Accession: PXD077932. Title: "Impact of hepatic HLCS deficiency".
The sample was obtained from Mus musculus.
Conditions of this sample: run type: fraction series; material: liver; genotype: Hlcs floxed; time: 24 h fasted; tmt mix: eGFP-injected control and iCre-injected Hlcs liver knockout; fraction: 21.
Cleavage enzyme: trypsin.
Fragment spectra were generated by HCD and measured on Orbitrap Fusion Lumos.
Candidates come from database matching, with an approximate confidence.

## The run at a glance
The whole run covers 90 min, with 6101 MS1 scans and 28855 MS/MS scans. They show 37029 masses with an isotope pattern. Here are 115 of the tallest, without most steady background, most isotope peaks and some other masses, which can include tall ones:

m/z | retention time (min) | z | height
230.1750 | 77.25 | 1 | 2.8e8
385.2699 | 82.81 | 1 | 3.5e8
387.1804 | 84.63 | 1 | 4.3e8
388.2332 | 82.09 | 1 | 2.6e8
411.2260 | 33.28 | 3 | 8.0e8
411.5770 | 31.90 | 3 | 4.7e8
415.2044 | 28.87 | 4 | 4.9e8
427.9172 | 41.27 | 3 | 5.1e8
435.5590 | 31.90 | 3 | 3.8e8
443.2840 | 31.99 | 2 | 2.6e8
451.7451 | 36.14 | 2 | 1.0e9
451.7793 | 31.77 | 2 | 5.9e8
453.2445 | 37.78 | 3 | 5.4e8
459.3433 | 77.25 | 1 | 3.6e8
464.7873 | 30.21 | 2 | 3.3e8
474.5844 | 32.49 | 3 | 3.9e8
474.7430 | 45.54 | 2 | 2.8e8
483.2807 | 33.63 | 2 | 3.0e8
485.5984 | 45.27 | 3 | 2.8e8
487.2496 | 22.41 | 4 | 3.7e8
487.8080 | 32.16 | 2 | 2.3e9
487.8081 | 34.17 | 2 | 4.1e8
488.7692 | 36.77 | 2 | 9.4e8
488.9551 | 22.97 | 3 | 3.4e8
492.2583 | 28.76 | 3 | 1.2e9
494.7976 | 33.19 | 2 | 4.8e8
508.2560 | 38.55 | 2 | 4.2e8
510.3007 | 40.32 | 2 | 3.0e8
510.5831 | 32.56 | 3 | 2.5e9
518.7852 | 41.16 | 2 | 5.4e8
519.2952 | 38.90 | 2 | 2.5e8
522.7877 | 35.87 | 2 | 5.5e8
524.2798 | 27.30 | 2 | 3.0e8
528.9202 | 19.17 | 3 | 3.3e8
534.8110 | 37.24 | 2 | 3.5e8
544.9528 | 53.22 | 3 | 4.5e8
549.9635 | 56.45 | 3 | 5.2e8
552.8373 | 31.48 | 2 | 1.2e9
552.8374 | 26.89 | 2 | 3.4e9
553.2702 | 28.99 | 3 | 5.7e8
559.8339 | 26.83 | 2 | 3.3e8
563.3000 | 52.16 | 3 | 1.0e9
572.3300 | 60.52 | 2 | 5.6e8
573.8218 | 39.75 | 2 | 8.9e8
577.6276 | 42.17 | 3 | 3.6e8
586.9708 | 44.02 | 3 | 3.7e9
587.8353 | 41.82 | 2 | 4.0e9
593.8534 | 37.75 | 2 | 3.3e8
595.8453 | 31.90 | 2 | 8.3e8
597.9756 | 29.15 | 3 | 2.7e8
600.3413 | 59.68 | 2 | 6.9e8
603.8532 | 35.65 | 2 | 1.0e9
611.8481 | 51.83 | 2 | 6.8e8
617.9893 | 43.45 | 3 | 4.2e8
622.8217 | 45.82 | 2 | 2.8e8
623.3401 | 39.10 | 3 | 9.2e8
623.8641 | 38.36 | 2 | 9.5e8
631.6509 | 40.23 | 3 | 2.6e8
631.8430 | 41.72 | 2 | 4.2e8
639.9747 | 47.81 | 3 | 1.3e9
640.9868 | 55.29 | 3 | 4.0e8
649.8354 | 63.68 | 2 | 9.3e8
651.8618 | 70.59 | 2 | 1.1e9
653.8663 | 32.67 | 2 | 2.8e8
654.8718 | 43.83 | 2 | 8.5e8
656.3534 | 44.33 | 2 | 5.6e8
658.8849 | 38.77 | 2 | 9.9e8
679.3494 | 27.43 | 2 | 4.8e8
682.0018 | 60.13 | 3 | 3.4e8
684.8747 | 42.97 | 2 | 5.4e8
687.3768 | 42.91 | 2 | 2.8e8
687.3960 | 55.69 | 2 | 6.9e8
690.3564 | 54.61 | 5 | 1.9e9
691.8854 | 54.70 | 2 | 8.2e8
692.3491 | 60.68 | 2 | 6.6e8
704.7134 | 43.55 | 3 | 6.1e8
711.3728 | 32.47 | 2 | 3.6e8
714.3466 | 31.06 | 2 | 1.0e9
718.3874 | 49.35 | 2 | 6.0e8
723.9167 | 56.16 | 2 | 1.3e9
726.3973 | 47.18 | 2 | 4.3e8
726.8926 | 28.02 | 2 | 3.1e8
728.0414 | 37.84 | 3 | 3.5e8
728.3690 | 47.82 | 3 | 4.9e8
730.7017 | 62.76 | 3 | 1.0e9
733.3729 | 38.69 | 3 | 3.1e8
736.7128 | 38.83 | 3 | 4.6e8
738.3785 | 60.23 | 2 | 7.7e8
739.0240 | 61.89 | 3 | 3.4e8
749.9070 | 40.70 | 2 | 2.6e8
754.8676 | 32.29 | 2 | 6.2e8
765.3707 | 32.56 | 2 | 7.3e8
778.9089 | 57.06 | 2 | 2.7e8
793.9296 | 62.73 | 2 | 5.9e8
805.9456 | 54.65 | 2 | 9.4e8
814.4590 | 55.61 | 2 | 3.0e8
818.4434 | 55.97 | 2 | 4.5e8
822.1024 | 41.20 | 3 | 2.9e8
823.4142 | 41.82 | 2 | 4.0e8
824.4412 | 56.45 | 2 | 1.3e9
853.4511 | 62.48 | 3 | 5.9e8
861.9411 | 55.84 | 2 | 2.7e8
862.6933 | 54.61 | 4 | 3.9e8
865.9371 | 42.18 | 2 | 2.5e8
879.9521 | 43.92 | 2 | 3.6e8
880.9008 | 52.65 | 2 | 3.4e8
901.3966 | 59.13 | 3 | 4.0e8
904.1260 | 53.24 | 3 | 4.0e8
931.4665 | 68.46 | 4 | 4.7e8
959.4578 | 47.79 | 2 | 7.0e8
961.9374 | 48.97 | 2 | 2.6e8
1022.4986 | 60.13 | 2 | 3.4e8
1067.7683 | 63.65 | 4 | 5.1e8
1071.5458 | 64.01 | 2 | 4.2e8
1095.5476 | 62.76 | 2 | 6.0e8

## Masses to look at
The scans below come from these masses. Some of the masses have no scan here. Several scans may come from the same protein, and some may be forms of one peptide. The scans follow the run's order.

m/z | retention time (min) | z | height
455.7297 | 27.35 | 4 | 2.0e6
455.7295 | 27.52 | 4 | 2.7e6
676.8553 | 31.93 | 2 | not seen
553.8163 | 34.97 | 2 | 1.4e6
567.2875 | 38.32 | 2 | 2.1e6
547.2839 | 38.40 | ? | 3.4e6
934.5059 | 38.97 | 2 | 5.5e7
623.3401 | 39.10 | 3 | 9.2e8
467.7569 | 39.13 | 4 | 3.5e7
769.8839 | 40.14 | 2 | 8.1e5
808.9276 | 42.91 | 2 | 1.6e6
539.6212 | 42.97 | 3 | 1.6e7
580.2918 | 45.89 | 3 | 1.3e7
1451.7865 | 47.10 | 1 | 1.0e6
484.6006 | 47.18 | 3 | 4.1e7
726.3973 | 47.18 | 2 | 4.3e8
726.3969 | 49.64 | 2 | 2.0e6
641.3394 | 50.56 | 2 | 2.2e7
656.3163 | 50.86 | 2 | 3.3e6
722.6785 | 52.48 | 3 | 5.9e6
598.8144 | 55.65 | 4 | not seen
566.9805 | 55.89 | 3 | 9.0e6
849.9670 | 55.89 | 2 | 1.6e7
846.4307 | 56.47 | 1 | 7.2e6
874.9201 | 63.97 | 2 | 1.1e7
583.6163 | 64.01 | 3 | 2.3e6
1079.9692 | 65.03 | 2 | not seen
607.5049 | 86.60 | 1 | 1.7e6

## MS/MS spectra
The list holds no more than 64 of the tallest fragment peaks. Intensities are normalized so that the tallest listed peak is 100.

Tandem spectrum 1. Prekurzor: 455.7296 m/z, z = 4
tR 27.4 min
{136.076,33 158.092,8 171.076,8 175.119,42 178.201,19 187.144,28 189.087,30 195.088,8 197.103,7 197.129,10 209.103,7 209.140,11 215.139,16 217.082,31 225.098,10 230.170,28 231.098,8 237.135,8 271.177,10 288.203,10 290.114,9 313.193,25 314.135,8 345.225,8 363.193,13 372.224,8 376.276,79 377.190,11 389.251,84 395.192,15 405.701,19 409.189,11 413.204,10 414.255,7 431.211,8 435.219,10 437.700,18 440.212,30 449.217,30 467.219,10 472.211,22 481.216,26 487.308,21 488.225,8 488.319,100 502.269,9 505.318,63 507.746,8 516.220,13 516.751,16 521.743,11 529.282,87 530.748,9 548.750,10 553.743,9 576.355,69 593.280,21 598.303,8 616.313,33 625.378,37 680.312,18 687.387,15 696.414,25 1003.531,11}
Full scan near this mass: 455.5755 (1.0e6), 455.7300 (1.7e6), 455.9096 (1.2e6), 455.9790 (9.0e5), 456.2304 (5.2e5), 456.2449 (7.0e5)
Ranking:
  (+229.16)-M(+15.99)TDSHGSYAHVTIR | very strong, 99%
From: von Willebrand factor A domain-containing protein 8 (Vwa8, Q8CC88)
Matched peaks:
136.076: Imm-Y
158.092: y1-NH3
175.119: y1
230.170: intact tag
271.177: y2-NH3
288.203: y2
313.193: y5 2+
372.224: y3-NH3
389.251: y3
409.189: b5 2+
414.255: b2-CH4SO
437.700: b6 2+
472.211: b7-H2O 2+
481.216: b7 2+
488.319: y4
502.269: y9 2+
529.282: b3-CH4SO
553.743: b8-H2O 2+
593.280: b3
616.313: b4-CH4SO
625.378: y5
680.312: b4
696.414: y6
1003.531: y9

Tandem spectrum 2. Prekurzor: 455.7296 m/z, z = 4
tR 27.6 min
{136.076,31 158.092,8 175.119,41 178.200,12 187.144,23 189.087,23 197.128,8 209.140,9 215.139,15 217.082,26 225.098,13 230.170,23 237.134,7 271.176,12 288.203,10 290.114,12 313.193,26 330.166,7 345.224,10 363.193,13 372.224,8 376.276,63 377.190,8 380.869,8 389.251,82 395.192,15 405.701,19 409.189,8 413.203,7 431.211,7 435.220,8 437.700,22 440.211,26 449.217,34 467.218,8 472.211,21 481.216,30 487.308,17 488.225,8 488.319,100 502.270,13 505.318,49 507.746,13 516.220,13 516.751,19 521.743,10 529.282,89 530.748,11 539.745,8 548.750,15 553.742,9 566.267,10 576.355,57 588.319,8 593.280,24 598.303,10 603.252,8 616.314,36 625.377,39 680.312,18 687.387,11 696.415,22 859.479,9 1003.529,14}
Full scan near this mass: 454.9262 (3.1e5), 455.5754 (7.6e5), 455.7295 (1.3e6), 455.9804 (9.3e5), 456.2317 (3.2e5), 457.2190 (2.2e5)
Same precursor as scan 1 and at about the same time. Recurring here: scan 1's y2, y3, y4, y5, y5 2+, y6, y9 and y9 2+.
Ranking:
  (+229.16)-M(+15.99)TDSHGSYAHVTIR | very strong, 99%
From: von Willebrand factor A domain-containing protein 8 (Vwa8, Q8CC88)
Matched peaks:
136.076: Imm-Y
158.092: y1-NH3
175.119: y1
187.144: internal TI-CO
189.087: internal TD-CO
197.128: internal TI-H2O
209.140: internal HV-CO
215.139: internal TI
217.082: internal TD
225.098: internal SH
230.170: intact tag
237.134: internal HV
271.176: y2-NH3
288.203: y2
313.193: y5 2+
372.224: y3-NH3
380.869: y10 3+
389.251: y3
409.189: b5 2+
437.700: b6 2+
472.211: b7-H2O 2+
481.216: b7 2+
488.319: y4
502.270: y9 2+
529.282: b3-CH4SO
553.742: b8-H2O 2+
593.280: b3
616.314: b4-CH4SO
625.377: y5
680.312: b4
696.415: y6
859.479: y7
1003.529: y9

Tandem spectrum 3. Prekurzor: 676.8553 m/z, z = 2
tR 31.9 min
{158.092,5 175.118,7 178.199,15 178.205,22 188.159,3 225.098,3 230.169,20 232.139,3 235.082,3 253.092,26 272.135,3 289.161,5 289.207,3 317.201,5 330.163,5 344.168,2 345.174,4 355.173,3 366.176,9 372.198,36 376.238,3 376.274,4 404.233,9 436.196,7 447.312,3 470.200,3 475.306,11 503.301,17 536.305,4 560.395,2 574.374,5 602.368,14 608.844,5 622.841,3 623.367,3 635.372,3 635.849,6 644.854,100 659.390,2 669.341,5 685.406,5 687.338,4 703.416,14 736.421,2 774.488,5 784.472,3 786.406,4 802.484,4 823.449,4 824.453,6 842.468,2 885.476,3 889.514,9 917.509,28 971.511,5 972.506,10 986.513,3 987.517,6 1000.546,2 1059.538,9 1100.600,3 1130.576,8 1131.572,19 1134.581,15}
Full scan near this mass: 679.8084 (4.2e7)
Ranking:
  (+229.16)-SSVVTVDM(+15.99)GGR | very strong, 99%
From: von Willebrand factor A domain-containing protein 8 (Vwa8, Q8CC88)
Matched peaks:
158.092: y1-NH3
175.118: y1
230.169: intact tag
232.139: y2
272.135: y3-NH3
289.161: y3
289.207: a1
317.201: b1
372.198: y4-CH4SO
376.238: a2
404.233: b2
436.196: y4
475.306: a3
503.301: b3
574.374: a4
602.368: b4
644.854: precursor-CH4SO 2+
685.406: b5-H2O
687.338: y7-CH4SO
703.416: b5
774.488: a6
784.472: b6-H2O
786.406: y8-CH4SO
802.484: b6
885.476: y9-CH4SO
889.514: a7
917.509: b7
972.506: y10-CH4SO
1000.546: b8-CH4SO

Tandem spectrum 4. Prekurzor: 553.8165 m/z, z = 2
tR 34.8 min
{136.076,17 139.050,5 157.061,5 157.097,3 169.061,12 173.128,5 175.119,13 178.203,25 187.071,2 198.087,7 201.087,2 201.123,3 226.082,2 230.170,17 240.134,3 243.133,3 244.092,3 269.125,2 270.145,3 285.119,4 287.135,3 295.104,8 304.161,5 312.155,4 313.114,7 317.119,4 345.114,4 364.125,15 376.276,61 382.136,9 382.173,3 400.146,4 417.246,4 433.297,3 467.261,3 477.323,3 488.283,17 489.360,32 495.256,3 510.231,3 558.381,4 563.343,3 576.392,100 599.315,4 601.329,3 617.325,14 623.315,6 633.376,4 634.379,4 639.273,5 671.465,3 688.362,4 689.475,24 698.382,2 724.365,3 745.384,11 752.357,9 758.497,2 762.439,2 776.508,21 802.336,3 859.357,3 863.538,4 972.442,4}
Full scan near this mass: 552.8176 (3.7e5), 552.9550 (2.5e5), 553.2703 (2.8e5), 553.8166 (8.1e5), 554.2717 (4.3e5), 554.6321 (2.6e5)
Ranking:
  EGGSSLSIK(+229.16) | very strong, 99%
From: Insulin receptor (Insr, P15208)
Matched peaks:
169.061: b2-H2O
173.128: internal SL-CO
187.071: b2
201.123: internal SL
226.082: b3-H2O
230.170: intact tag
244.092: b3
313.114: b4-H2O
376.276: y1
400.146: b5-H2O
489.360: y2
558.381: y3-H2O
576.392: y3
671.465: y4-H2O
689.475: y4
758.497: y5-H2O
776.508: y5
863.538: y6

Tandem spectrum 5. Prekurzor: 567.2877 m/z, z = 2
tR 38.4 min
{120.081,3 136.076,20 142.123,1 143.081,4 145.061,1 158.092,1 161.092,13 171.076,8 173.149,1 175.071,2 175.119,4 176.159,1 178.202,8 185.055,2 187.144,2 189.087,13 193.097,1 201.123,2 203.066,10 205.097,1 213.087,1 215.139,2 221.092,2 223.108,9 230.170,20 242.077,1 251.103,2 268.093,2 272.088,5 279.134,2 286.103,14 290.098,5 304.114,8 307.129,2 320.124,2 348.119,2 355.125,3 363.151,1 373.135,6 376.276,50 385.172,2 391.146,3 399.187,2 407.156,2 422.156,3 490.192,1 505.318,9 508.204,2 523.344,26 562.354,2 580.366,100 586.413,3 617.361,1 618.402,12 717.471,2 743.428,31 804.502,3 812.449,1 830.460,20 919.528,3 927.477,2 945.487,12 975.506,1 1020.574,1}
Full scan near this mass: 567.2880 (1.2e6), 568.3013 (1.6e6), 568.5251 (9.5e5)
Ranking:
  TSDSYGFK(+229.16) | very strong, 99%
From: Receptor-type tyrosine-protein phosphatase kappa (Ptprk, P35822)
Matched peaks:
120.081: Imm-F
136.076: Imm-Y
161.092: a2
171.076: b2-H2O
175.071: internal SD-CO
185.055: internal SD-H2O
189.087: b2
193.097: internal YG-CO
203.066: internal SD
205.097: internal GF
221.092: internal YG
223.108: internal SY-CO
230.170: intact tag
251.103: internal SY
272.088: internal SDS-H2O
286.103: b3-H2O
290.098: internal SDS
304.114: b3
363.151: a4
373.135: b4-H2O
376.276: y1
391.146: b4
523.344: y2
562.354: y3-H2O
580.366: y3
743.428: y4
812.449: y5-H2O
830.460: y5
927.477: y6-H2O
945.487: y6

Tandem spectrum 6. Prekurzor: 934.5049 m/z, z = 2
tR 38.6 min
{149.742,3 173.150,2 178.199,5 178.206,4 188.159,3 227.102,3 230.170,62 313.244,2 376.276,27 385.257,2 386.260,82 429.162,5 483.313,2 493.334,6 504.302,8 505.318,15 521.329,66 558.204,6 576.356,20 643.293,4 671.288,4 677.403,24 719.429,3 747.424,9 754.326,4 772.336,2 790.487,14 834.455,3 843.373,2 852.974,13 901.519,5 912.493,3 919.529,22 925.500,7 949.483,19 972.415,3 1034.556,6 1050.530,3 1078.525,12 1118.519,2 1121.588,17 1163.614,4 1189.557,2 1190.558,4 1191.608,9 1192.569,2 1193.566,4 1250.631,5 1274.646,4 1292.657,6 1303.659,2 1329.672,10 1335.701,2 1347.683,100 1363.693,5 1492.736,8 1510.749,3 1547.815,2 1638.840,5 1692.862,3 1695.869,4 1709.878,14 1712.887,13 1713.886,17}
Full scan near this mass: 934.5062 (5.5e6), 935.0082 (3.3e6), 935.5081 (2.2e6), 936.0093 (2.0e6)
Ranking:
  YK(+229.16)PESDELTAEK(+229.16) | very strong, 99%
From: Protein disulfide-isomerase (P4hb, P09103)
Matched peaks:
227.102: internal PE
230.170: intact tag
376.276: y1
429.162: internal PESD
493.334: a2
504.302: b2-NH3
505.318: y2
521.329: b2
558.204: internal PESDE
576.356: y3
671.288: internal PESDEL
677.403: y4
719.429: a4
747.424: b4
790.487: y5
834.455: b5
852.974: y11 2+
901.519: y6-H2O
919.529: y6
925.500: precursor-H2O 2+
949.483: b6
1034.556: y7
1050.530: a7
1078.525: b7
1121.588: y8
1163.614: a8
1191.608: b8
1250.631: y9
1274.646: b9-H2O
1292.657: b9
1329.672: y10-H2O
1335.701: a10
1347.683: y10
1363.693: b10
1492.736: b11

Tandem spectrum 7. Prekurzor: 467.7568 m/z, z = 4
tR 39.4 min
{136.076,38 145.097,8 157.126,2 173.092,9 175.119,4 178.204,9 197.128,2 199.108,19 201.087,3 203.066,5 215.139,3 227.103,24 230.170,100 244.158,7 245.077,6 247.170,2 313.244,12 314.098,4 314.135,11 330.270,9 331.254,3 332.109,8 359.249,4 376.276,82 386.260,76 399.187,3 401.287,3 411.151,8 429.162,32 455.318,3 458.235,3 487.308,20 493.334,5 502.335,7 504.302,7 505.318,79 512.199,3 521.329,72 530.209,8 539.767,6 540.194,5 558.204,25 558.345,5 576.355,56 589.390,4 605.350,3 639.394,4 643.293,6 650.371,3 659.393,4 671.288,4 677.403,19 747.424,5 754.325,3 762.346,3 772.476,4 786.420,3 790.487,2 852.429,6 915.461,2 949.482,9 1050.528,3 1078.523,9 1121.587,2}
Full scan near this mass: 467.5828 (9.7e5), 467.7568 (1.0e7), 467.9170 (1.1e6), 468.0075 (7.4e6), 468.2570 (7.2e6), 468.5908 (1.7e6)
The same neutral mass as scan 6, in a different charge state. Shared peaks include scan 6's b6, b7, y1, y2, y3, y4, y5 and y8.
Ranking:
  YK(+229.16)PESDELTAEK(+229.16) | very strong, 99%
From: Protein disulfide-isomerase (P4hb, P09103)
Matched peaks:
136.076: Imm-Y
145.097: internal TA-CO
173.092: internal TA
197.128: internal LT-H2O
199.108: internal PE-CO
201.087: internal AE
203.066: internal SD
215.139: internal LT
227.103: internal PE
230.170: intact tag
244.158: y2-H2O 2+
245.077: internal DE
314.098: internal ESD-H2O
314.135: internal PES
332.109: internal ESD
359.249: y1-NH3
376.276: y1
429.162: internal PESD
455.318: internal K(+229.16)P
487.308: y2-H2O
493.334: a2
504.302: b2-NH3
505.318: y2
521.329: b2
539.767: b7 2+
558.204: internal PESDE
558.345: y3-H2O
576.355: y3
659.393: y4-H2O
671.288: internal PESDEL
677.403: y4
747.424: b4
772.476: y5-H2O
790.487: y5
949.482: b6
1050.528: a7
1078.523: b7
1121.587: y8

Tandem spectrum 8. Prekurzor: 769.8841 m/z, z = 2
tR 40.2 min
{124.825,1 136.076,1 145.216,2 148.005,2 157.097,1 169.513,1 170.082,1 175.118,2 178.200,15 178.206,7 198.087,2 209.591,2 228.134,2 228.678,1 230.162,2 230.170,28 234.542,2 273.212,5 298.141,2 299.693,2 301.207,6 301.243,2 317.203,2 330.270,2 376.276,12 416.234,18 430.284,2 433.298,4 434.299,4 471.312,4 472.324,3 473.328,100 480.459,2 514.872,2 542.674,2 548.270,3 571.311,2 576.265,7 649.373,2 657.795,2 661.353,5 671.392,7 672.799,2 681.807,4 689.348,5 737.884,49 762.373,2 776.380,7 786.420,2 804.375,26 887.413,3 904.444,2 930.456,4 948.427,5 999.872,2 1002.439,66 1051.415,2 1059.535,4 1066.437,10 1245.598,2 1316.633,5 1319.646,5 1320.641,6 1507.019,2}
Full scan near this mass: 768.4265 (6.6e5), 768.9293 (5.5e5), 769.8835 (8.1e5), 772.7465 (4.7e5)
Ranking:
  (+229.16)-ADC(+57.02)LDM(+15.99)DPK(+229.16) | very strong, 99%
From: Receptor-type tyrosine-protein phosphatase kappa (Ptprk, P35822)
Matched peaks:
230.170: intact tag
273.212: a1
301.207: b1
376.276: y1
416.234: b2
473.328: y2
548.270: a3
576.265: b3
661.353: a4
671.392: y4-CH4SO
689.348: b4
737.884: precursor-CH4SO 2+
776.380: a5
786.420: y5-CH4SO
804.375: b5
887.413: b6-CH4SO
1002.439: b7-CH4SO
1059.535: y7-CH4SO
1066.437: b7

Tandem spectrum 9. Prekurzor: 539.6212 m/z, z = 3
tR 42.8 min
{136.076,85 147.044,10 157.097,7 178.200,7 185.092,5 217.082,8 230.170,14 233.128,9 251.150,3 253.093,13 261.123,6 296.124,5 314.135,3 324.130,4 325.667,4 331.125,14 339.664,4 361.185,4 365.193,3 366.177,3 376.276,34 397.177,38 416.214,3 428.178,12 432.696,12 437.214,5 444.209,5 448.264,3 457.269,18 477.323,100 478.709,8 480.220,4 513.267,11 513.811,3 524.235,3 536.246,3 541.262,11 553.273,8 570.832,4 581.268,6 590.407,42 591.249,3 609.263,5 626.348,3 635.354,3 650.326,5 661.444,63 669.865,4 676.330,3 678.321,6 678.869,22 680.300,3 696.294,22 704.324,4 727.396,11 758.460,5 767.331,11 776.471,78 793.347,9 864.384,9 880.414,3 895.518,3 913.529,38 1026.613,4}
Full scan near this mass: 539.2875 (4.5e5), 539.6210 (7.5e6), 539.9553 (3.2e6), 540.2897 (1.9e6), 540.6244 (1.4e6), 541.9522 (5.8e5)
Ranking:
  YPSENLHDAITK(+229.16) | very strong, 99%
From: von Willebrand factor A domain-containing protein 8 (Vwa8, Q8CC88)
Matched peaks:
136.076: Imm-Y
157.097: internal PS-CO
185.092: internal PS
217.082: internal SE
230.170: intact tag
233.128: a2
251.150: internal LH
253.093: internal HD
261.123: b2
296.124: internal PSE-H2O
314.135: internal PSE
324.130: internal HDA
331.125: internal SEN
365.193: internal NLH
366.177: internal LHD
376.276: y1
428.178: internal PSEN
437.214: internal LHDA
444.209: internal SENL
448.264: y6-H2O 2+
457.269: y6 2+
477.323: y2
478.709: b8 2+
480.220: internal NLHD
513.811: y7 2+
541.262: internal PSENL
570.832: y8 2+
590.407: y3
626.348: y9-H2O 2+
635.354: y9 2+
661.444: y4
669.865: y10-H2O 2+
676.330: a6
678.321: internal PSENLH
678.869: y10 2+
704.324: b6
727.396: y11 2+
758.460: y5-H2O
776.471: y5
895.518: y6-H2O
913.529: y6
1026.613: y7

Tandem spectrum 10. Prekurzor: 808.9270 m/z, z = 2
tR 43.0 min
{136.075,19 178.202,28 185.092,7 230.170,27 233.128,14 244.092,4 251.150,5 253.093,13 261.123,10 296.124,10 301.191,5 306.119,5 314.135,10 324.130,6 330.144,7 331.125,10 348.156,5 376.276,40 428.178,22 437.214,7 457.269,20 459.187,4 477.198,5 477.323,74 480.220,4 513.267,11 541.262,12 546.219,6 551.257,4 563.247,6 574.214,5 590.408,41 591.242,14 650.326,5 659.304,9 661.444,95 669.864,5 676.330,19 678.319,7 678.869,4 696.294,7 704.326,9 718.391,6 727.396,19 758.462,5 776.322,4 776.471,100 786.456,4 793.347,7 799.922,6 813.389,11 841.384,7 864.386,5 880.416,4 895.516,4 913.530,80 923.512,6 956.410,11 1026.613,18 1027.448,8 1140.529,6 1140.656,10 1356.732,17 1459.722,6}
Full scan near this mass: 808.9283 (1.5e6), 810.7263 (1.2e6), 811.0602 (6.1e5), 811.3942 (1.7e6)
The same neutral mass as scan 9, in a different charge state and at about the same time. The peaks in common include that scan's y3, y4, y5, y6, y6 2+, y7, y10 2+ and y11 2+.
Ranking:
  YPSENLHDAITK(+229.16) | very strong, 99%
From: von Willebrand factor A domain-containing protein 8 (Vwa8, Q8CC88)
Matched peaks:
136.075: Imm-Y
185.092: internal PS
230.170: intact tag
233.128: a2
244.092: internal EN
251.150: internal LH
253.093: internal HD
261.123: b2
296.124: internal PSE-H2O
314.135: internal PSE
324.130: internal HDA
330.144: b3-H2O
331.125: internal SEN
348.156: b3
376.276: y1
428.178: internal PSEN
437.214: internal LHDA
457.269: y6 2+
459.187: b4-H2O
477.198: b4
477.323: y2
480.220: internal NLHD
541.262: internal PSENL
563.247: a5
574.214: b5-NH3
590.408: y3
591.242: b5
661.444: y4
669.864: y10-H2O 2+
676.330: a6
678.319: internal PSENLH
678.869: y10 2+
704.326: b6
718.391: y11-H2O 2+
727.396: y11 2+
758.462: y5-H2O
776.471: y5
799.922: precursor-H2O 2+
813.389: a7
841.384: b7
895.516: y6-H2O
913.530: y6
956.410: b8
1026.613: y7
1027.448: b9
1140.529: b10
1140.656: y8
1356.732: y10

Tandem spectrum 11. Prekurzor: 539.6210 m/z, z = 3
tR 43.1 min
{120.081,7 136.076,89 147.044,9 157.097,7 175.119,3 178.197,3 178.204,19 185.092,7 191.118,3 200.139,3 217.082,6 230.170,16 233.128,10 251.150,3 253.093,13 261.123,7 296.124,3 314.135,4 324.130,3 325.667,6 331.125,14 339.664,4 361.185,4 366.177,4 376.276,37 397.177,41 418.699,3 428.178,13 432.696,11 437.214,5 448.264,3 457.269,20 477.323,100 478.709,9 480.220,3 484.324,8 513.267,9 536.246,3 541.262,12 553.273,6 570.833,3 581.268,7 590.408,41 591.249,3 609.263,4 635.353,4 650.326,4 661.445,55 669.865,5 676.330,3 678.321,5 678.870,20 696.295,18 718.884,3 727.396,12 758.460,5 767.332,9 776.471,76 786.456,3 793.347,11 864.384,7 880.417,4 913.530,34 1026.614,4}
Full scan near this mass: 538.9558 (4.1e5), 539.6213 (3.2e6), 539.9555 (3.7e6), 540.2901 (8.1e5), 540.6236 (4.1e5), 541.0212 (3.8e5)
The same precursor as scan 9 and at about the same time. Recurring here: that scan's y5, y6, y6 2+, y7, y8 2+, y9 2+, y10 2+ and y11 2+.
Ranking:
  YPSENLHDAITK(+229.16) | very strong, 99%
From: von Willebrand factor A domain-containing protein 8 (Vwa8, Q8CC88)
Matched peaks:
136.076: Imm-Y
157.097: internal PS-CO
185.092: internal PS
217.082: internal SE
230.170: intact tag
233.128: a2
251.150: internal LH
253.093: internal HD
261.123: b2
296.124: internal PSE-H2O
314.135: internal PSE
324.130: internal HDA
331.125: internal SEN
366.177: internal LHD
376.276: y1
428.178: internal PSEN
437.214: internal LHDA
448.264: y6-H2O 2+
457.269: y6 2+
477.323: y2
478.709: b8 2+
480.220: internal NLHD
541.262: internal PSENL
570.833: y8 2+
590.408: y3
635.353: y9 2+
661.445: y4
669.865: y10-H2O 2+
678.321: internal PSENLH
678.870: y10 2+
718.884: y11-NH3 2+
727.396: y11 2+
758.460: y5-H2O
776.471: y5
913.530: y6
1026.614: y7

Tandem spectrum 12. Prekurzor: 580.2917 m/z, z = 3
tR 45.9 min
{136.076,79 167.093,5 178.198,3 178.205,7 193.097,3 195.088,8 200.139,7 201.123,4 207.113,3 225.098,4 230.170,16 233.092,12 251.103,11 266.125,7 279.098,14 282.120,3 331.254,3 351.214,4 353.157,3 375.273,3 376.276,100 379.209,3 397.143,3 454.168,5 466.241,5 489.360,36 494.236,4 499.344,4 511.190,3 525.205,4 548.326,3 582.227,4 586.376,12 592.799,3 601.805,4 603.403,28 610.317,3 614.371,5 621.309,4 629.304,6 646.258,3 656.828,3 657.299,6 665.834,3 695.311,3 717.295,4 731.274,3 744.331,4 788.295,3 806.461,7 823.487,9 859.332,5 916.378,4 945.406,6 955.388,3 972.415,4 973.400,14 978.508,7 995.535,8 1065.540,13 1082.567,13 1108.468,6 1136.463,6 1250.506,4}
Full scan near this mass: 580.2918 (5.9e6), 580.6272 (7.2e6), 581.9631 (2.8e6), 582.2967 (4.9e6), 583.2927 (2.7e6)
Ranking:
  YDIAGHSGDGYNIK(+229.16) | very strong, 99%
From: von Willebrand factor A domain-containing protein 8 (Vwa8, Q8CC88)
Matched peaks:
136.076: Imm-Y
167.093: internal GH-CO
195.088: internal GH
225.098: internal HS
230.170: intact tag
251.103: a2
266.125: internal AGH
279.098: b2
282.120: internal GHS
353.157: internal AGHS
376.276: y1
379.209: internal IAGH
397.143: internal HSGD
489.360: y2
586.376: y3-NH3
601.805: y9-NH3 2+
603.403: y3
610.317: y9 2+
629.304: a6
657.299: b6
665.834: y11-NH3 2+
744.331: b7
806.461: y5-NH3
823.487: y5
916.378: b9
945.406: a10
955.388: b10-H2O
973.400: b10
978.508: y7-NH3
995.535: y7
1065.540: y8-NH3
1082.567: y8
1108.468: a11
1136.463: b11
1250.506: b12

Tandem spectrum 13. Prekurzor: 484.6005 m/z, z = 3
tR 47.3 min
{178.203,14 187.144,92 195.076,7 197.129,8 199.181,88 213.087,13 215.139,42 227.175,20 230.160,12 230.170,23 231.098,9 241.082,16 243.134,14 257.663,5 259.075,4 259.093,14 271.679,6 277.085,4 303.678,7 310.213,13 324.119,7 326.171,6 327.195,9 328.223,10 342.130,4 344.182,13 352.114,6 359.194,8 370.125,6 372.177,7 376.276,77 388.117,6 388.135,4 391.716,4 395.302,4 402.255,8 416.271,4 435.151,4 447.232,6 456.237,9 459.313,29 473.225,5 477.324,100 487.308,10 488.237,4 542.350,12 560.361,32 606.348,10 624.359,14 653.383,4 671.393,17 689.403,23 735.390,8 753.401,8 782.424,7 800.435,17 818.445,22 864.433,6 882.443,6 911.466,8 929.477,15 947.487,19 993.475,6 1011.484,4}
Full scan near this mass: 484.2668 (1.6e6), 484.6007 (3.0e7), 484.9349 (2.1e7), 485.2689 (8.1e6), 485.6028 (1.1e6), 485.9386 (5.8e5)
Ranking:
  LITLEEEM(+15.99)TK(+229.16) | very strong, 99%
From: Protein disulfide-isomerase (P4hb, P09103)
Matched peaks:
187.144: internal IT-CO
197.129: internal IT-H2O
199.181: a2
215.139: internal IT
227.175: b2
230.160: y2-H2O 2+
230.170: intact tag
231.098: internal EE-CO
241.082: internal EE-H2O
243.134: internal LE
259.075: internal EM(+15.99)-H2O
259.093: internal EE
277.085: internal EM(+15.99)
303.678: y3-H2O 2+
310.213: b3-H2O
326.171: internal TLE-H2O
328.223: b3
344.182: internal TLE
370.125: internal EEE-H2O
372.177: internal LEE
376.276: y1
388.135: internal EEE
459.313: y2-H2O
473.225: internal TLEE
477.324: y2
560.361: y3-CH4SO
606.348: y3-H2O
624.359: y3
689.403: y4-CH4SO
735.390: y4-H2O
753.401: y4
818.445: y5-CH4SO
864.433: y5-H2O
882.443: y5
911.466: b8-CH4SO
947.487: y6-CH4SO
993.475: y6-H2O
1011.484: y6

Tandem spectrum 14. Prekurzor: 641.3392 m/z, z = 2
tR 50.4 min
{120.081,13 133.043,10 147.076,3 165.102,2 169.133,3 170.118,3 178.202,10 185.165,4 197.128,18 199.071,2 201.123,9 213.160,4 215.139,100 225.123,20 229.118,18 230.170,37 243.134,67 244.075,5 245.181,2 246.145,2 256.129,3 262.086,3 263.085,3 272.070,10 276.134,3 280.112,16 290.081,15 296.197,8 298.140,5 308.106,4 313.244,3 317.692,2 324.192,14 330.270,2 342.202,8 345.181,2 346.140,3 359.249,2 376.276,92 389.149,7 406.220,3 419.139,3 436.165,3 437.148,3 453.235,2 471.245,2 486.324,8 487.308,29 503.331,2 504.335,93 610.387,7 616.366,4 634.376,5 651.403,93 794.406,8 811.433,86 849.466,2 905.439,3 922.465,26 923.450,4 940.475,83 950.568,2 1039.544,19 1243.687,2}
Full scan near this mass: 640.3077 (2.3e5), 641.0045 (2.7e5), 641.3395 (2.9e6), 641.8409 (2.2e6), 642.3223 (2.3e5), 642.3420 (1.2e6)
Ranking:
  ELVEC(+57.02)FQK(+229.16) | very strong, 99%
From: Delta(3,5)-Delta(2,4)-dienoyl-CoA isomerase, mitochondrial (Ech1, O35459)
Matched peaks:
120.081: Imm-F
133.043: Imm-C(cam)
185.165: internal LV-CO
201.123: internal VE-CO
213.160: internal LV
215.139: a2
225.123: b2-H2O
229.118: internal VE
230.170: intact tag
243.134: b2
262.086: internal EC(+57.02)-CO
272.070: internal EC(+57.02)-H2O
276.134: internal FQ
280.112: internal C(+57.02)F-CO
290.081: internal EC(+57.02)
308.106: internal C(+57.02)F
324.192: b3-H2O
342.202: b3
359.249: y1-NH3
376.276: y1
389.149: internal VEC(+57.02)
406.220: y4 2+
419.139: internal EC(+57.02)F-H2O
436.165: internal C(+57.02)FQ
437.148: internal EC(+57.02)F
453.235: b4-H2O
471.245: b4
486.324: y2-H2O
487.308: y2-NH3
504.335: y2
634.376: y3-NH3
651.403: y3
794.406: y4-NH3
811.433: y4
922.465: y5-H2O
923.450: y5-NH3
940.475: y5
1039.544: y6

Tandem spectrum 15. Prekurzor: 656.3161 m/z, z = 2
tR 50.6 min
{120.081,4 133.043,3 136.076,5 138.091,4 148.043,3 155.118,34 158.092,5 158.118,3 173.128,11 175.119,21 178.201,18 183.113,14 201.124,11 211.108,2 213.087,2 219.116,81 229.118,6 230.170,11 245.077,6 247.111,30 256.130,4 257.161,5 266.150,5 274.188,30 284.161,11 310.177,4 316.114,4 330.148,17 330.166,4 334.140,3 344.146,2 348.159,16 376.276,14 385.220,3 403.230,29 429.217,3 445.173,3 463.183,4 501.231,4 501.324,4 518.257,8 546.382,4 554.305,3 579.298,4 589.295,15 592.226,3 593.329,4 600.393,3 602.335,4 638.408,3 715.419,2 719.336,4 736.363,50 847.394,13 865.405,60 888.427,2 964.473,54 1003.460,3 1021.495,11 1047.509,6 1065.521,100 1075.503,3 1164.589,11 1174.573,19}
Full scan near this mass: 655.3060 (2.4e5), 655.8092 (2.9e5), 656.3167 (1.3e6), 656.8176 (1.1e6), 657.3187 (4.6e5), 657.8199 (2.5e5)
Ranking:
  M(+15.99)VTVEFADEVR | very strong, 99%
From: Fermitin family homolog 2 (Fermt2, Q8CIB5)
Matched peaks:
120.081: Imm-F
158.092: y1-NH3
173.128: internal VT-CO
175.119: y1
183.113: b2-CH4SO
201.124: internal VT
211.108: internal VE-H2O
219.116: a2
229.118: internal VE
245.077: internal DE
247.111: b2
257.161: y2-NH3
274.188: y2
284.161: b3-CH4SO
316.114: internal ADE
330.148: b3-H2O
330.166: internal TVE
334.140: internal FAD
344.146: internal DEV
348.159: b3
385.220: y3-H2O
403.230: y3
429.217: b4-H2O
463.183: internal EFAD
501.231: y4-NH3
518.257: y4
589.295: y5
719.336: y6-NH3
736.363: y6
847.394: y7-H2O
865.405: y7
964.473: y8
1047.509: y9-H2O
1065.521: y9
1164.589: y10

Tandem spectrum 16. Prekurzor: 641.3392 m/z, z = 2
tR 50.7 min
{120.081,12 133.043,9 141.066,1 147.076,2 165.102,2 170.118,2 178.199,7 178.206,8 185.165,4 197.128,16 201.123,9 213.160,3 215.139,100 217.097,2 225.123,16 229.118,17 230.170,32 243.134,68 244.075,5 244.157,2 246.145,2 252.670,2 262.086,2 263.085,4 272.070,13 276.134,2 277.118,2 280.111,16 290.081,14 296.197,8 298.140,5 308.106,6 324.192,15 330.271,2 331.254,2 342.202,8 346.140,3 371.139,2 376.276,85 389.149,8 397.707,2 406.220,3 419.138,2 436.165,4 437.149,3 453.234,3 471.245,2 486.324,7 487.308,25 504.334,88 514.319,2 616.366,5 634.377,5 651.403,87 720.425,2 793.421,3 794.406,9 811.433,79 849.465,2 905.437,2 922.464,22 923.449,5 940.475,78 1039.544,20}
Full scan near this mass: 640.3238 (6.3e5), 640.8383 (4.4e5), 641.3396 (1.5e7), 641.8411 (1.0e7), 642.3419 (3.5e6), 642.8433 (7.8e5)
The same precursor as scan 14 and at about the same time. Shared peaks include that scan's b4, y1, y2, y3, y4, y4 2+, y5 and y6.
Ranking:
  ELVEC(+57.02)FQK(+229.16) | very strong, 99%
From: Delta(3,5)-Delta(2,4)-dienoyl-CoA isomerase, mitochondrial (Ech1, O35459)
Matched peaks:
120.081: Imm-F
133.043: Imm-C(cam)
185.165: internal LV-CO
201.123: internal VE-CO
213.160: internal LV
215.139: a2
225.123: b2-H2O
229.118: internal VE
230.170: intact tag
243.134: b2
262.086: internal EC(+57.02)-CO
272.070: internal EC(+57.02)-H2O
276.134: internal FQ
280.111: internal C(+57.02)F-CO
290.081: internal EC(+57.02)
308.106: internal C(+57.02)F
324.192: b3-H2O
342.202: b3
371.139: internal VEC(+57.02)-H2O
376.276: y1
389.149: internal VEC(+57.02)
397.707: y4-NH3 2+
406.220: y4 2+
419.138: internal EC(+57.02)F-H2O
436.165: internal C(+57.02)FQ
437.149: internal EC(+57.02)F
453.234: b4-H2O
471.245: b4
486.324: y2-H2O
487.308: y2-NH3
504.334: y2
634.377: y3-NH3
651.403: y3
793.421: y4-H2O
794.406: y4-NH3
811.433: y4
922.464: y5-H2O
923.449: y5-NH3
940.475: y5
1039.544: y6

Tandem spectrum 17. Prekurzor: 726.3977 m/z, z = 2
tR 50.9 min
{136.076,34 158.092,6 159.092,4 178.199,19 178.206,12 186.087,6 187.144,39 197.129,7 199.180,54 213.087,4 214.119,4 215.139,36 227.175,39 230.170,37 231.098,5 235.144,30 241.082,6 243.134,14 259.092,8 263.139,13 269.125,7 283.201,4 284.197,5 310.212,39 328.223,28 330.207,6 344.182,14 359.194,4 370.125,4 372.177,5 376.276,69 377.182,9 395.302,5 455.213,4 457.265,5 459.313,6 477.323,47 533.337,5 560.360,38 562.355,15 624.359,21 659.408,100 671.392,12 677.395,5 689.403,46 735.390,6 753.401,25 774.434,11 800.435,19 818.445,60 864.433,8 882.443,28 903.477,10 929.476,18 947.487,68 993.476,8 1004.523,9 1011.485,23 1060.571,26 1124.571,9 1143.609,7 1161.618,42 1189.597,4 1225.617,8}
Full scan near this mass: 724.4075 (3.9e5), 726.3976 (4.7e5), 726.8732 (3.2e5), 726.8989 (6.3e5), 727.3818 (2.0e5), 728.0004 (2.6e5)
The same neutral mass as scan 13, at another charge, but 4 min later. Recurring here: scan 13's b2, b3, y1, y2, y3, y4, y5 and y6.
Ranking:
  LITLEEEM(+15.99)TK(+229.16) | very strong, 99%
From: Protein disulfide-isomerase (P4hb, P09103)
Matched peaks:
199.180: a2
227.175: b2
230.170: intact tag
310.212: b3-H2O
328.223: b3
344.182: internal TLE
372.177: internal LEE
376.276: y1
457.265: internal ITLE
459.313: y2-H2O
477.323: y2
560.360: y3-CH4SO
624.359: y3
689.403: y4-CH4SO
735.390: y4-H2O
753.401: y4
818.445: y5-CH4SO
864.433: y5-H2O
882.443: y5
947.487: y6-CH4SO
993.476: y6-H2O
1011.485: y6
1060.571: y7-CH4SO
1124.571: y7
1161.618: y8-CH4SO
1225.617: y8

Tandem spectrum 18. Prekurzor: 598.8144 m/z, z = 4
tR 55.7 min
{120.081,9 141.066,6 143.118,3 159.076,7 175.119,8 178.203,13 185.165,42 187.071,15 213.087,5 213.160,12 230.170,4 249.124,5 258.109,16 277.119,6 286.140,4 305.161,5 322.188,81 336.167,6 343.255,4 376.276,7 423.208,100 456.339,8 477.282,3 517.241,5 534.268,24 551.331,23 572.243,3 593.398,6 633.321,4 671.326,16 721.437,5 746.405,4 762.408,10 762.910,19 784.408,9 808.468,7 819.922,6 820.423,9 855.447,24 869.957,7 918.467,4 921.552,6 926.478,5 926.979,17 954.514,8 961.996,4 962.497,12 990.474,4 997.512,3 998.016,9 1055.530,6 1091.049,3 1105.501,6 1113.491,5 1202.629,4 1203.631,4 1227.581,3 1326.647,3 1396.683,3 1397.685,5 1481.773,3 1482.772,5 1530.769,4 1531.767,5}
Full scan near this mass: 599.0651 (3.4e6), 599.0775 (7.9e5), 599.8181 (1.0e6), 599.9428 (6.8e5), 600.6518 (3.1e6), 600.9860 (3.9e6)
Ranking:
  IVADAANVDGRENLVAIHPDFR | very strong, 99%
From: von Willebrand factor A domain-containing protein 8 (Vwa8, Q8CC88)
Matched peaks:
120.081: Imm-F
159.076: internal AD-CO
175.119: y1
185.165: a2
187.071: internal AD
213.087: internal PD
213.160: b2
258.109: internal ADA
286.140: internal VAD
305.161: y2-NH3
322.188: y2
336.167: y5 2+
517.241: y4-NH3
534.268: y4
671.326: y5
762.408: y13 2+
784.408: y6
819.922: y14 2+
820.423: y14 2+ iso1
855.447: y7
926.478: y16 2+
954.514: y8
961.996: y17 2+
997.512: y18 2+

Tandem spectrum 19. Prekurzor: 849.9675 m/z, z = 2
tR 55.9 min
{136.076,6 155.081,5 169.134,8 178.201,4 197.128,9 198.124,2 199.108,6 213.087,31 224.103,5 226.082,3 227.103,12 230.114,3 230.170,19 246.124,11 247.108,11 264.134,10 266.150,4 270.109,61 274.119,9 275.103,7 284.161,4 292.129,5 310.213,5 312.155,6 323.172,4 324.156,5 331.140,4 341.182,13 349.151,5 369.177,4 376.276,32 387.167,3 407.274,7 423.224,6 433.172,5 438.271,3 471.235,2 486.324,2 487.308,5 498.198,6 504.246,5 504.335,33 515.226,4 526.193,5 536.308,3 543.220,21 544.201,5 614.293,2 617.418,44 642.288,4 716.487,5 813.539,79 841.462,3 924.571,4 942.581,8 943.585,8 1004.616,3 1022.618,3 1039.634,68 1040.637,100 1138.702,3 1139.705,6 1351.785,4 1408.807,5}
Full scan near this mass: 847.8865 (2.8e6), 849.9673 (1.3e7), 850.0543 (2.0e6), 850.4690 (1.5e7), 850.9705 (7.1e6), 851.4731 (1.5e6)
Ranking:
  QYGPDVPEPVLQK(+229.16) | very strong, 99%
From: von Willebrand factor A domain-containing protein 8 (Vwa8, Q8CC88)
Matched peaks:
136.076: Imm-Y
155.081: internal GP
169.134: internal VP-CO
197.128: internal VP
199.108: internal PE-CO
213.087: internal PD
227.103: internal PE
230.170: intact tag
264.134: a2
270.109: internal GPD
274.119: b2-H2O
275.103: b2-NH3
292.129: b2
310.213: internal PVL
312.155: internal PDV
324.156: internal PEP
331.140: b3-H2O
349.151: b3
369.177: internal GPDV
376.276: y1
423.224: internal VPEP
433.172: internal YGPD
438.271: internal PVLQ
486.324: y2-H2O
487.308: y2-NH3
504.335: y2
536.308: internal PEPVL
543.220: b5-H2O
544.201: b5-NH3
617.418: y3
642.288: b6-H2O
716.487: y4
813.539: y5
924.571: y6-H2O
942.581: y6
943.585: y6 iso1
1039.634: y7
1138.702: y8

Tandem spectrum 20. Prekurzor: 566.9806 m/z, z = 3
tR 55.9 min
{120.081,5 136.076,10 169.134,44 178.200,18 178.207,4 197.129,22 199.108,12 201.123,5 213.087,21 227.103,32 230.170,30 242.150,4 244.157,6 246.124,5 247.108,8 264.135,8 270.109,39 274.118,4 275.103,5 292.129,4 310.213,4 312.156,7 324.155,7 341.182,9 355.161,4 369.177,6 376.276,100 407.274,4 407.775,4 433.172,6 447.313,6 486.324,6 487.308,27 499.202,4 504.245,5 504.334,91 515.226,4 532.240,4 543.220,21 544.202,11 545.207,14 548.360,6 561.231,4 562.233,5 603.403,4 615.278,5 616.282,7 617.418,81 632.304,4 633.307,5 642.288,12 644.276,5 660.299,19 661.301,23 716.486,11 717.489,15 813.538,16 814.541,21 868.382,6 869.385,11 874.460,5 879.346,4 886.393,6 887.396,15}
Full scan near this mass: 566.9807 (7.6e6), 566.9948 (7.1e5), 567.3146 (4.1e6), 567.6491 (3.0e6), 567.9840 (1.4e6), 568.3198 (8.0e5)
Same neutral mass as scan 19, at another charge and at about the same time. Recurring here: scan 19's b2, y1, y2, y3, y4 and y5.
Ranking:
  QYGPDVPEPVLQK(+229.16) | very strong, 99%
From: von Willebrand factor A domain-containing protein 8 (Vwa8, Q8CC88)
Matched peaks:
136.076: Imm-Y
169.134: internal VP-CO
197.129: internal VP
199.108: internal PE-CO
213.087: internal PD
227.103: internal PE
230.170: intact tag
242.150: internal LQ
244.157: y2-NH3 2+
264.135: a2
270.109: internal GPD
274.118: b2-H2O
275.103: b2-NH3
292.129: b2
310.213: internal PVL
312.156: internal PDV
324.155: internal PEP
369.177: internal GPDV
376.276: y1
407.274: y5 2+
433.172: internal YGPD
486.324: y2-H2O
487.308: y2-NH3
504.334: y2
543.220: b5-H2O
544.202: b5-NH3
561.231: b5
617.418: y3
632.304: a6
642.288: b6-H2O
660.299: b6
716.486: y4
813.538: y5
868.382: b8-H2O
886.393: b8

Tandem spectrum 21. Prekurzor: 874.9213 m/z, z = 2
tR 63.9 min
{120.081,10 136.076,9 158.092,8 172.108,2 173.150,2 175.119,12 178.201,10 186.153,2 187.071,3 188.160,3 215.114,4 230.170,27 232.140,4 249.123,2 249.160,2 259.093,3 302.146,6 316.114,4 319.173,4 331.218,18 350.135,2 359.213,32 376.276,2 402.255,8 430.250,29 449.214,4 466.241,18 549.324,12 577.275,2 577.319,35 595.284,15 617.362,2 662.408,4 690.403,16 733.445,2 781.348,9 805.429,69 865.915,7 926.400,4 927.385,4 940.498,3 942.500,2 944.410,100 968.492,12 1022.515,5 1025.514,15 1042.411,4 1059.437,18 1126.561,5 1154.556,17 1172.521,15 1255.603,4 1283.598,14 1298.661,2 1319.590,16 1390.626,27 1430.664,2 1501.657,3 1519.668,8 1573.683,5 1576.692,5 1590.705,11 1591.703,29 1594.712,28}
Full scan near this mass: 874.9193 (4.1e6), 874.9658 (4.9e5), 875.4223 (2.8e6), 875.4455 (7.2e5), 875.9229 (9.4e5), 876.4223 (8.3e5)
Ranking:
  (+229.16)-EAFIDYGEEFSGR | very strong, 99%
From: Cytochrome P450, family 2, subfamily c, polypeptide 68 (Cyp2c68, K7N6C2)
Matched peaks:
120.081: Imm-F
136.076: Imm-Y
158.092: y1-NH3
175.119: y1
187.071: internal GE
215.114: y2-NH3
230.170: intact tag
232.140: y2
259.093: internal EE
302.146: y3-NH3
316.114: internal GEE
319.173: y3
331.218: a1
350.135: internal YGE
359.213: b1
402.255: a2
430.250: b2
449.214: y4-NH3
466.241: y4
549.324: a3
577.275: y5-H2O
577.319: b3
595.284: y5
662.408: a4
690.403: b4
781.348: y7
805.429: b5
865.915: precursor-H2O 2+
926.400: y8-H2O
927.385: y8-NH3
940.498: a6
944.410: y8
968.492: b6
1025.514: b7
1042.411: y9-NH3
1059.437: y9
1126.561: a8
1154.556: b8
1172.521: y10
1255.603: a9
1283.598: b9
1319.590: y11
1390.626: y12
1430.664: b10

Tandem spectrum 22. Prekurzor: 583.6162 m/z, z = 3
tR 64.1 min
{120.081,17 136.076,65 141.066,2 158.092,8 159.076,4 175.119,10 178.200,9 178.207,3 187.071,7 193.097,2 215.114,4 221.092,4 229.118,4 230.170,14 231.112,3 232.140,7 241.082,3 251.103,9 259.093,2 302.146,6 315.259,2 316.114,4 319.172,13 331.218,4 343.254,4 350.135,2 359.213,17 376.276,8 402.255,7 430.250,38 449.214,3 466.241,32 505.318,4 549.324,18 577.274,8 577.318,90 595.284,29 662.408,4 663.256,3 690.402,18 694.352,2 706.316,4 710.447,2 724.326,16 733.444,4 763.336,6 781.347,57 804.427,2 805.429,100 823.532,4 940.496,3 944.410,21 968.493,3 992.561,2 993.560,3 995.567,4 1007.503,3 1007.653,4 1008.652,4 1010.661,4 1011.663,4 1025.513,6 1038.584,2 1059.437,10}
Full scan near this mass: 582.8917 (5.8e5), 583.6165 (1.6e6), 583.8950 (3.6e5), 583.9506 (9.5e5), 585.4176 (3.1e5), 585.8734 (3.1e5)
The same neutral mass as scan 21, at another charge and at about the same time. Shared peaks include that scan's y1, y2, y3, y4, y5, y7, y8 and y9.
Ranking:
  (+229.16)-EAFIDYGEEFSGR | very strong, 99%
From: Cytochrome P450, family 2, subfamily c, polypeptide 68 (Cyp2c68, K7N6C2)
Matched peaks:
120.081: Imm-F
136.076: Imm-Y
158.092: y1-NH3
159.076: internal GE-CO
175.119: y1
187.071: internal GE
193.097: internal YG-CO
215.114: y2-NH3
221.092: internal YG
229.118: internal ID
230.170: intact tag
232.140: y2
241.082: internal EE-H2O
259.093: internal EE
302.146: y3-NH3
316.114: internal GEE
319.172: y3
331.218: a1
350.135: internal YGE
359.213: b1
402.255: a2
430.250: b2
449.214: y4-NH3
466.241: y4
549.324: a3
577.274: y5-H2O
577.318: b3
595.284: y5
662.408: a4
690.402: b4
706.316: y6-H2O
724.326: y6
763.336: y7-H2O
781.347: y7
805.429: b5
940.496: a6
944.410: y8
968.493: b6
1007.503: b7-H2O
1025.513: b7
1059.437: y9

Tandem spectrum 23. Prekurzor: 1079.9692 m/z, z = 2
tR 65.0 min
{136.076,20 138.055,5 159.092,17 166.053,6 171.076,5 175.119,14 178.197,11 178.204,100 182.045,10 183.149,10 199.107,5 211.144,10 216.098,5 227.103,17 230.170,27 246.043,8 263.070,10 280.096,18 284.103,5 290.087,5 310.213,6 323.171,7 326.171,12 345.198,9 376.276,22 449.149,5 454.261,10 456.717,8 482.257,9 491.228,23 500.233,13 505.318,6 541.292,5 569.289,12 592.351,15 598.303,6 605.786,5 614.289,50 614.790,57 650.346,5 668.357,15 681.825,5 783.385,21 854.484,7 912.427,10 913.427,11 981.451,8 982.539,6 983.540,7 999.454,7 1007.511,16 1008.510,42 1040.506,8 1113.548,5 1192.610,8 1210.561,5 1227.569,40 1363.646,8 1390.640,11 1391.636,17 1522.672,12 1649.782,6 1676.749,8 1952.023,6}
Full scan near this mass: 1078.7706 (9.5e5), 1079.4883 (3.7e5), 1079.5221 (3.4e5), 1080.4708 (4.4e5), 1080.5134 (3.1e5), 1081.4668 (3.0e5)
Ranking:
  (+229.16)-DHSVDESLDYMATWNM(+15.99) | very strong, 99%
From: Delta(3,5)-Delta(2,4)-dienoyl-CoA isomerase, mitochondrial (Ech1, O35459)
Matched peaks:
136.076: Imm-Y
159.092: Imm-W
166.053: y1
216.098: y2-CH4SO
230.170: intact tag
263.070: y2-NH3
280.096: y2
345.198: b1
449.149: y3-NH3
454.261: a2
482.257: b2
541.292: a3
569.289: b3
614.289: b9 2+
614.790: b9 2+ iso1
650.346: b4-H2O
668.357: b4
783.385: b5
912.427: b6
913.427: b6 iso1
981.451: b7-H2O
999.454: b7
1227.569: b9
1390.640: b10
1391.636: b10 iso1

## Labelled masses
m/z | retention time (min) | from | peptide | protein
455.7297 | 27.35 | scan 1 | (+229.16)-M(+15.99)TDSHGSYAHVTIR | Vwa8
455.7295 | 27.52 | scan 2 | (+229.16)-M(+15.99)TDSHGSYAHVTIR | Vwa8
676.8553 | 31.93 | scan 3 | (+229.16)-SSVVTVDM(+15.99)GGR | Vwa8
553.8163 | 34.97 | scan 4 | EGGSSLSIK(+229.16) | Insr
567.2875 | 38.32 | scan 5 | TSDSYGFK(+229.16) | Ptprk
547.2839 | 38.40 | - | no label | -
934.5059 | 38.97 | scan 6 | YK(+229.16)PESDELTAEK(+229.16) | P4hb
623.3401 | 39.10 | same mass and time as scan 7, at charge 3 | YK(+229.16)PESDELTAEK(+229.16) | P4hb
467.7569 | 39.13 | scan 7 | YK(+229.16)PESDELTAEK(+229.16) | P4hb
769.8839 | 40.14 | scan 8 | (+229.16)-ADC(+57.02)LDM(+15.99)DPK(+229.16) | Ptprk
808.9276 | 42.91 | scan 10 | YPSENLHDAITK(+229.16) | Vwa8
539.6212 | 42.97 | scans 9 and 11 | YPSENLHDAITK(+229.16) | Vwa8
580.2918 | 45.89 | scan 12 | YDIAGHSGDGYNIK(+229.16) | Vwa8
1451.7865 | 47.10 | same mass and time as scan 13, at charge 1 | LITLEEEM(+15.99)TK(+229.16) | P4hb
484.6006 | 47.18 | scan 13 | LITLEEEM(+15.99)TK(+229.16) | P4hb
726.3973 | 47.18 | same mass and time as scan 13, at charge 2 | LITLEEEM(+15.99)TK(+229.16) | P4hb
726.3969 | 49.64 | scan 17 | LITLEEEM(+15.99)TK(+229.16) | P4hb
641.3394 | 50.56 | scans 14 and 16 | ELVEC(+57.02)FQK(+229.16) | Ech1
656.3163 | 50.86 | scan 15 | M(+15.99)VTVEFADEVR | Fermt2
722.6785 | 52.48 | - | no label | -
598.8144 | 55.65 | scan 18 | IVADAANVDGRENLVAIHPDFR | Vwa8
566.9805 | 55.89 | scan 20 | QYGPDVPEPVLQK(+229.16) | Vwa8
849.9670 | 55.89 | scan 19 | QYGPDVPEPVLQK(+229.16) | Vwa8
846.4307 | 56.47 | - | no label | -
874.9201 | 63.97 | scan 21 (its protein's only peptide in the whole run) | (+229.16)-EAFIDYGEEFSGR | Cyp2c68 (rests on one peptide)
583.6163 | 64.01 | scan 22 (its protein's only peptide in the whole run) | (+229.16)-EAFIDYGEEFSGR | Cyp2c68 (rests on one peptide)
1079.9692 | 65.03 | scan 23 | (+229.16)-DHSVDESLDYMATWNM(+15.99) | Ech1
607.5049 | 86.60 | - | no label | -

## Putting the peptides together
- Scans 1, 2, 3, 9, 10, 11, 12, 18, 19 and 20: 6 peptides of von Willebrand factor A domain-containing protein 8 (Vwa8, Q8CC88). These scans cover residues 381-394, 671-682, 876-897, 941-953, 1496-1506 and 1758-1771 of its 1905 residues.
- Scans 5 and 8: 2 peptides of Receptor-type tyrosine-protein phosphatase kappa (Ptprk, P35822). These scans cover residues 439-447 and 893-900 of its 1457 residues.
- Scans 6, 7, 13 and 17: 2 peptides of Protein disulfide-isomerase (P4hb, P09103). These scans cover residues 319-340 of its 509 residues.
- Scans 14, 16 and 23: 2 peptides of Delta(3,5)-Delta(2,4)-dienoyl-CoA isomerase, mitochondrial (Ech1, O35459). These scans cover residues 87-94 and 283-298 of its 327 residues.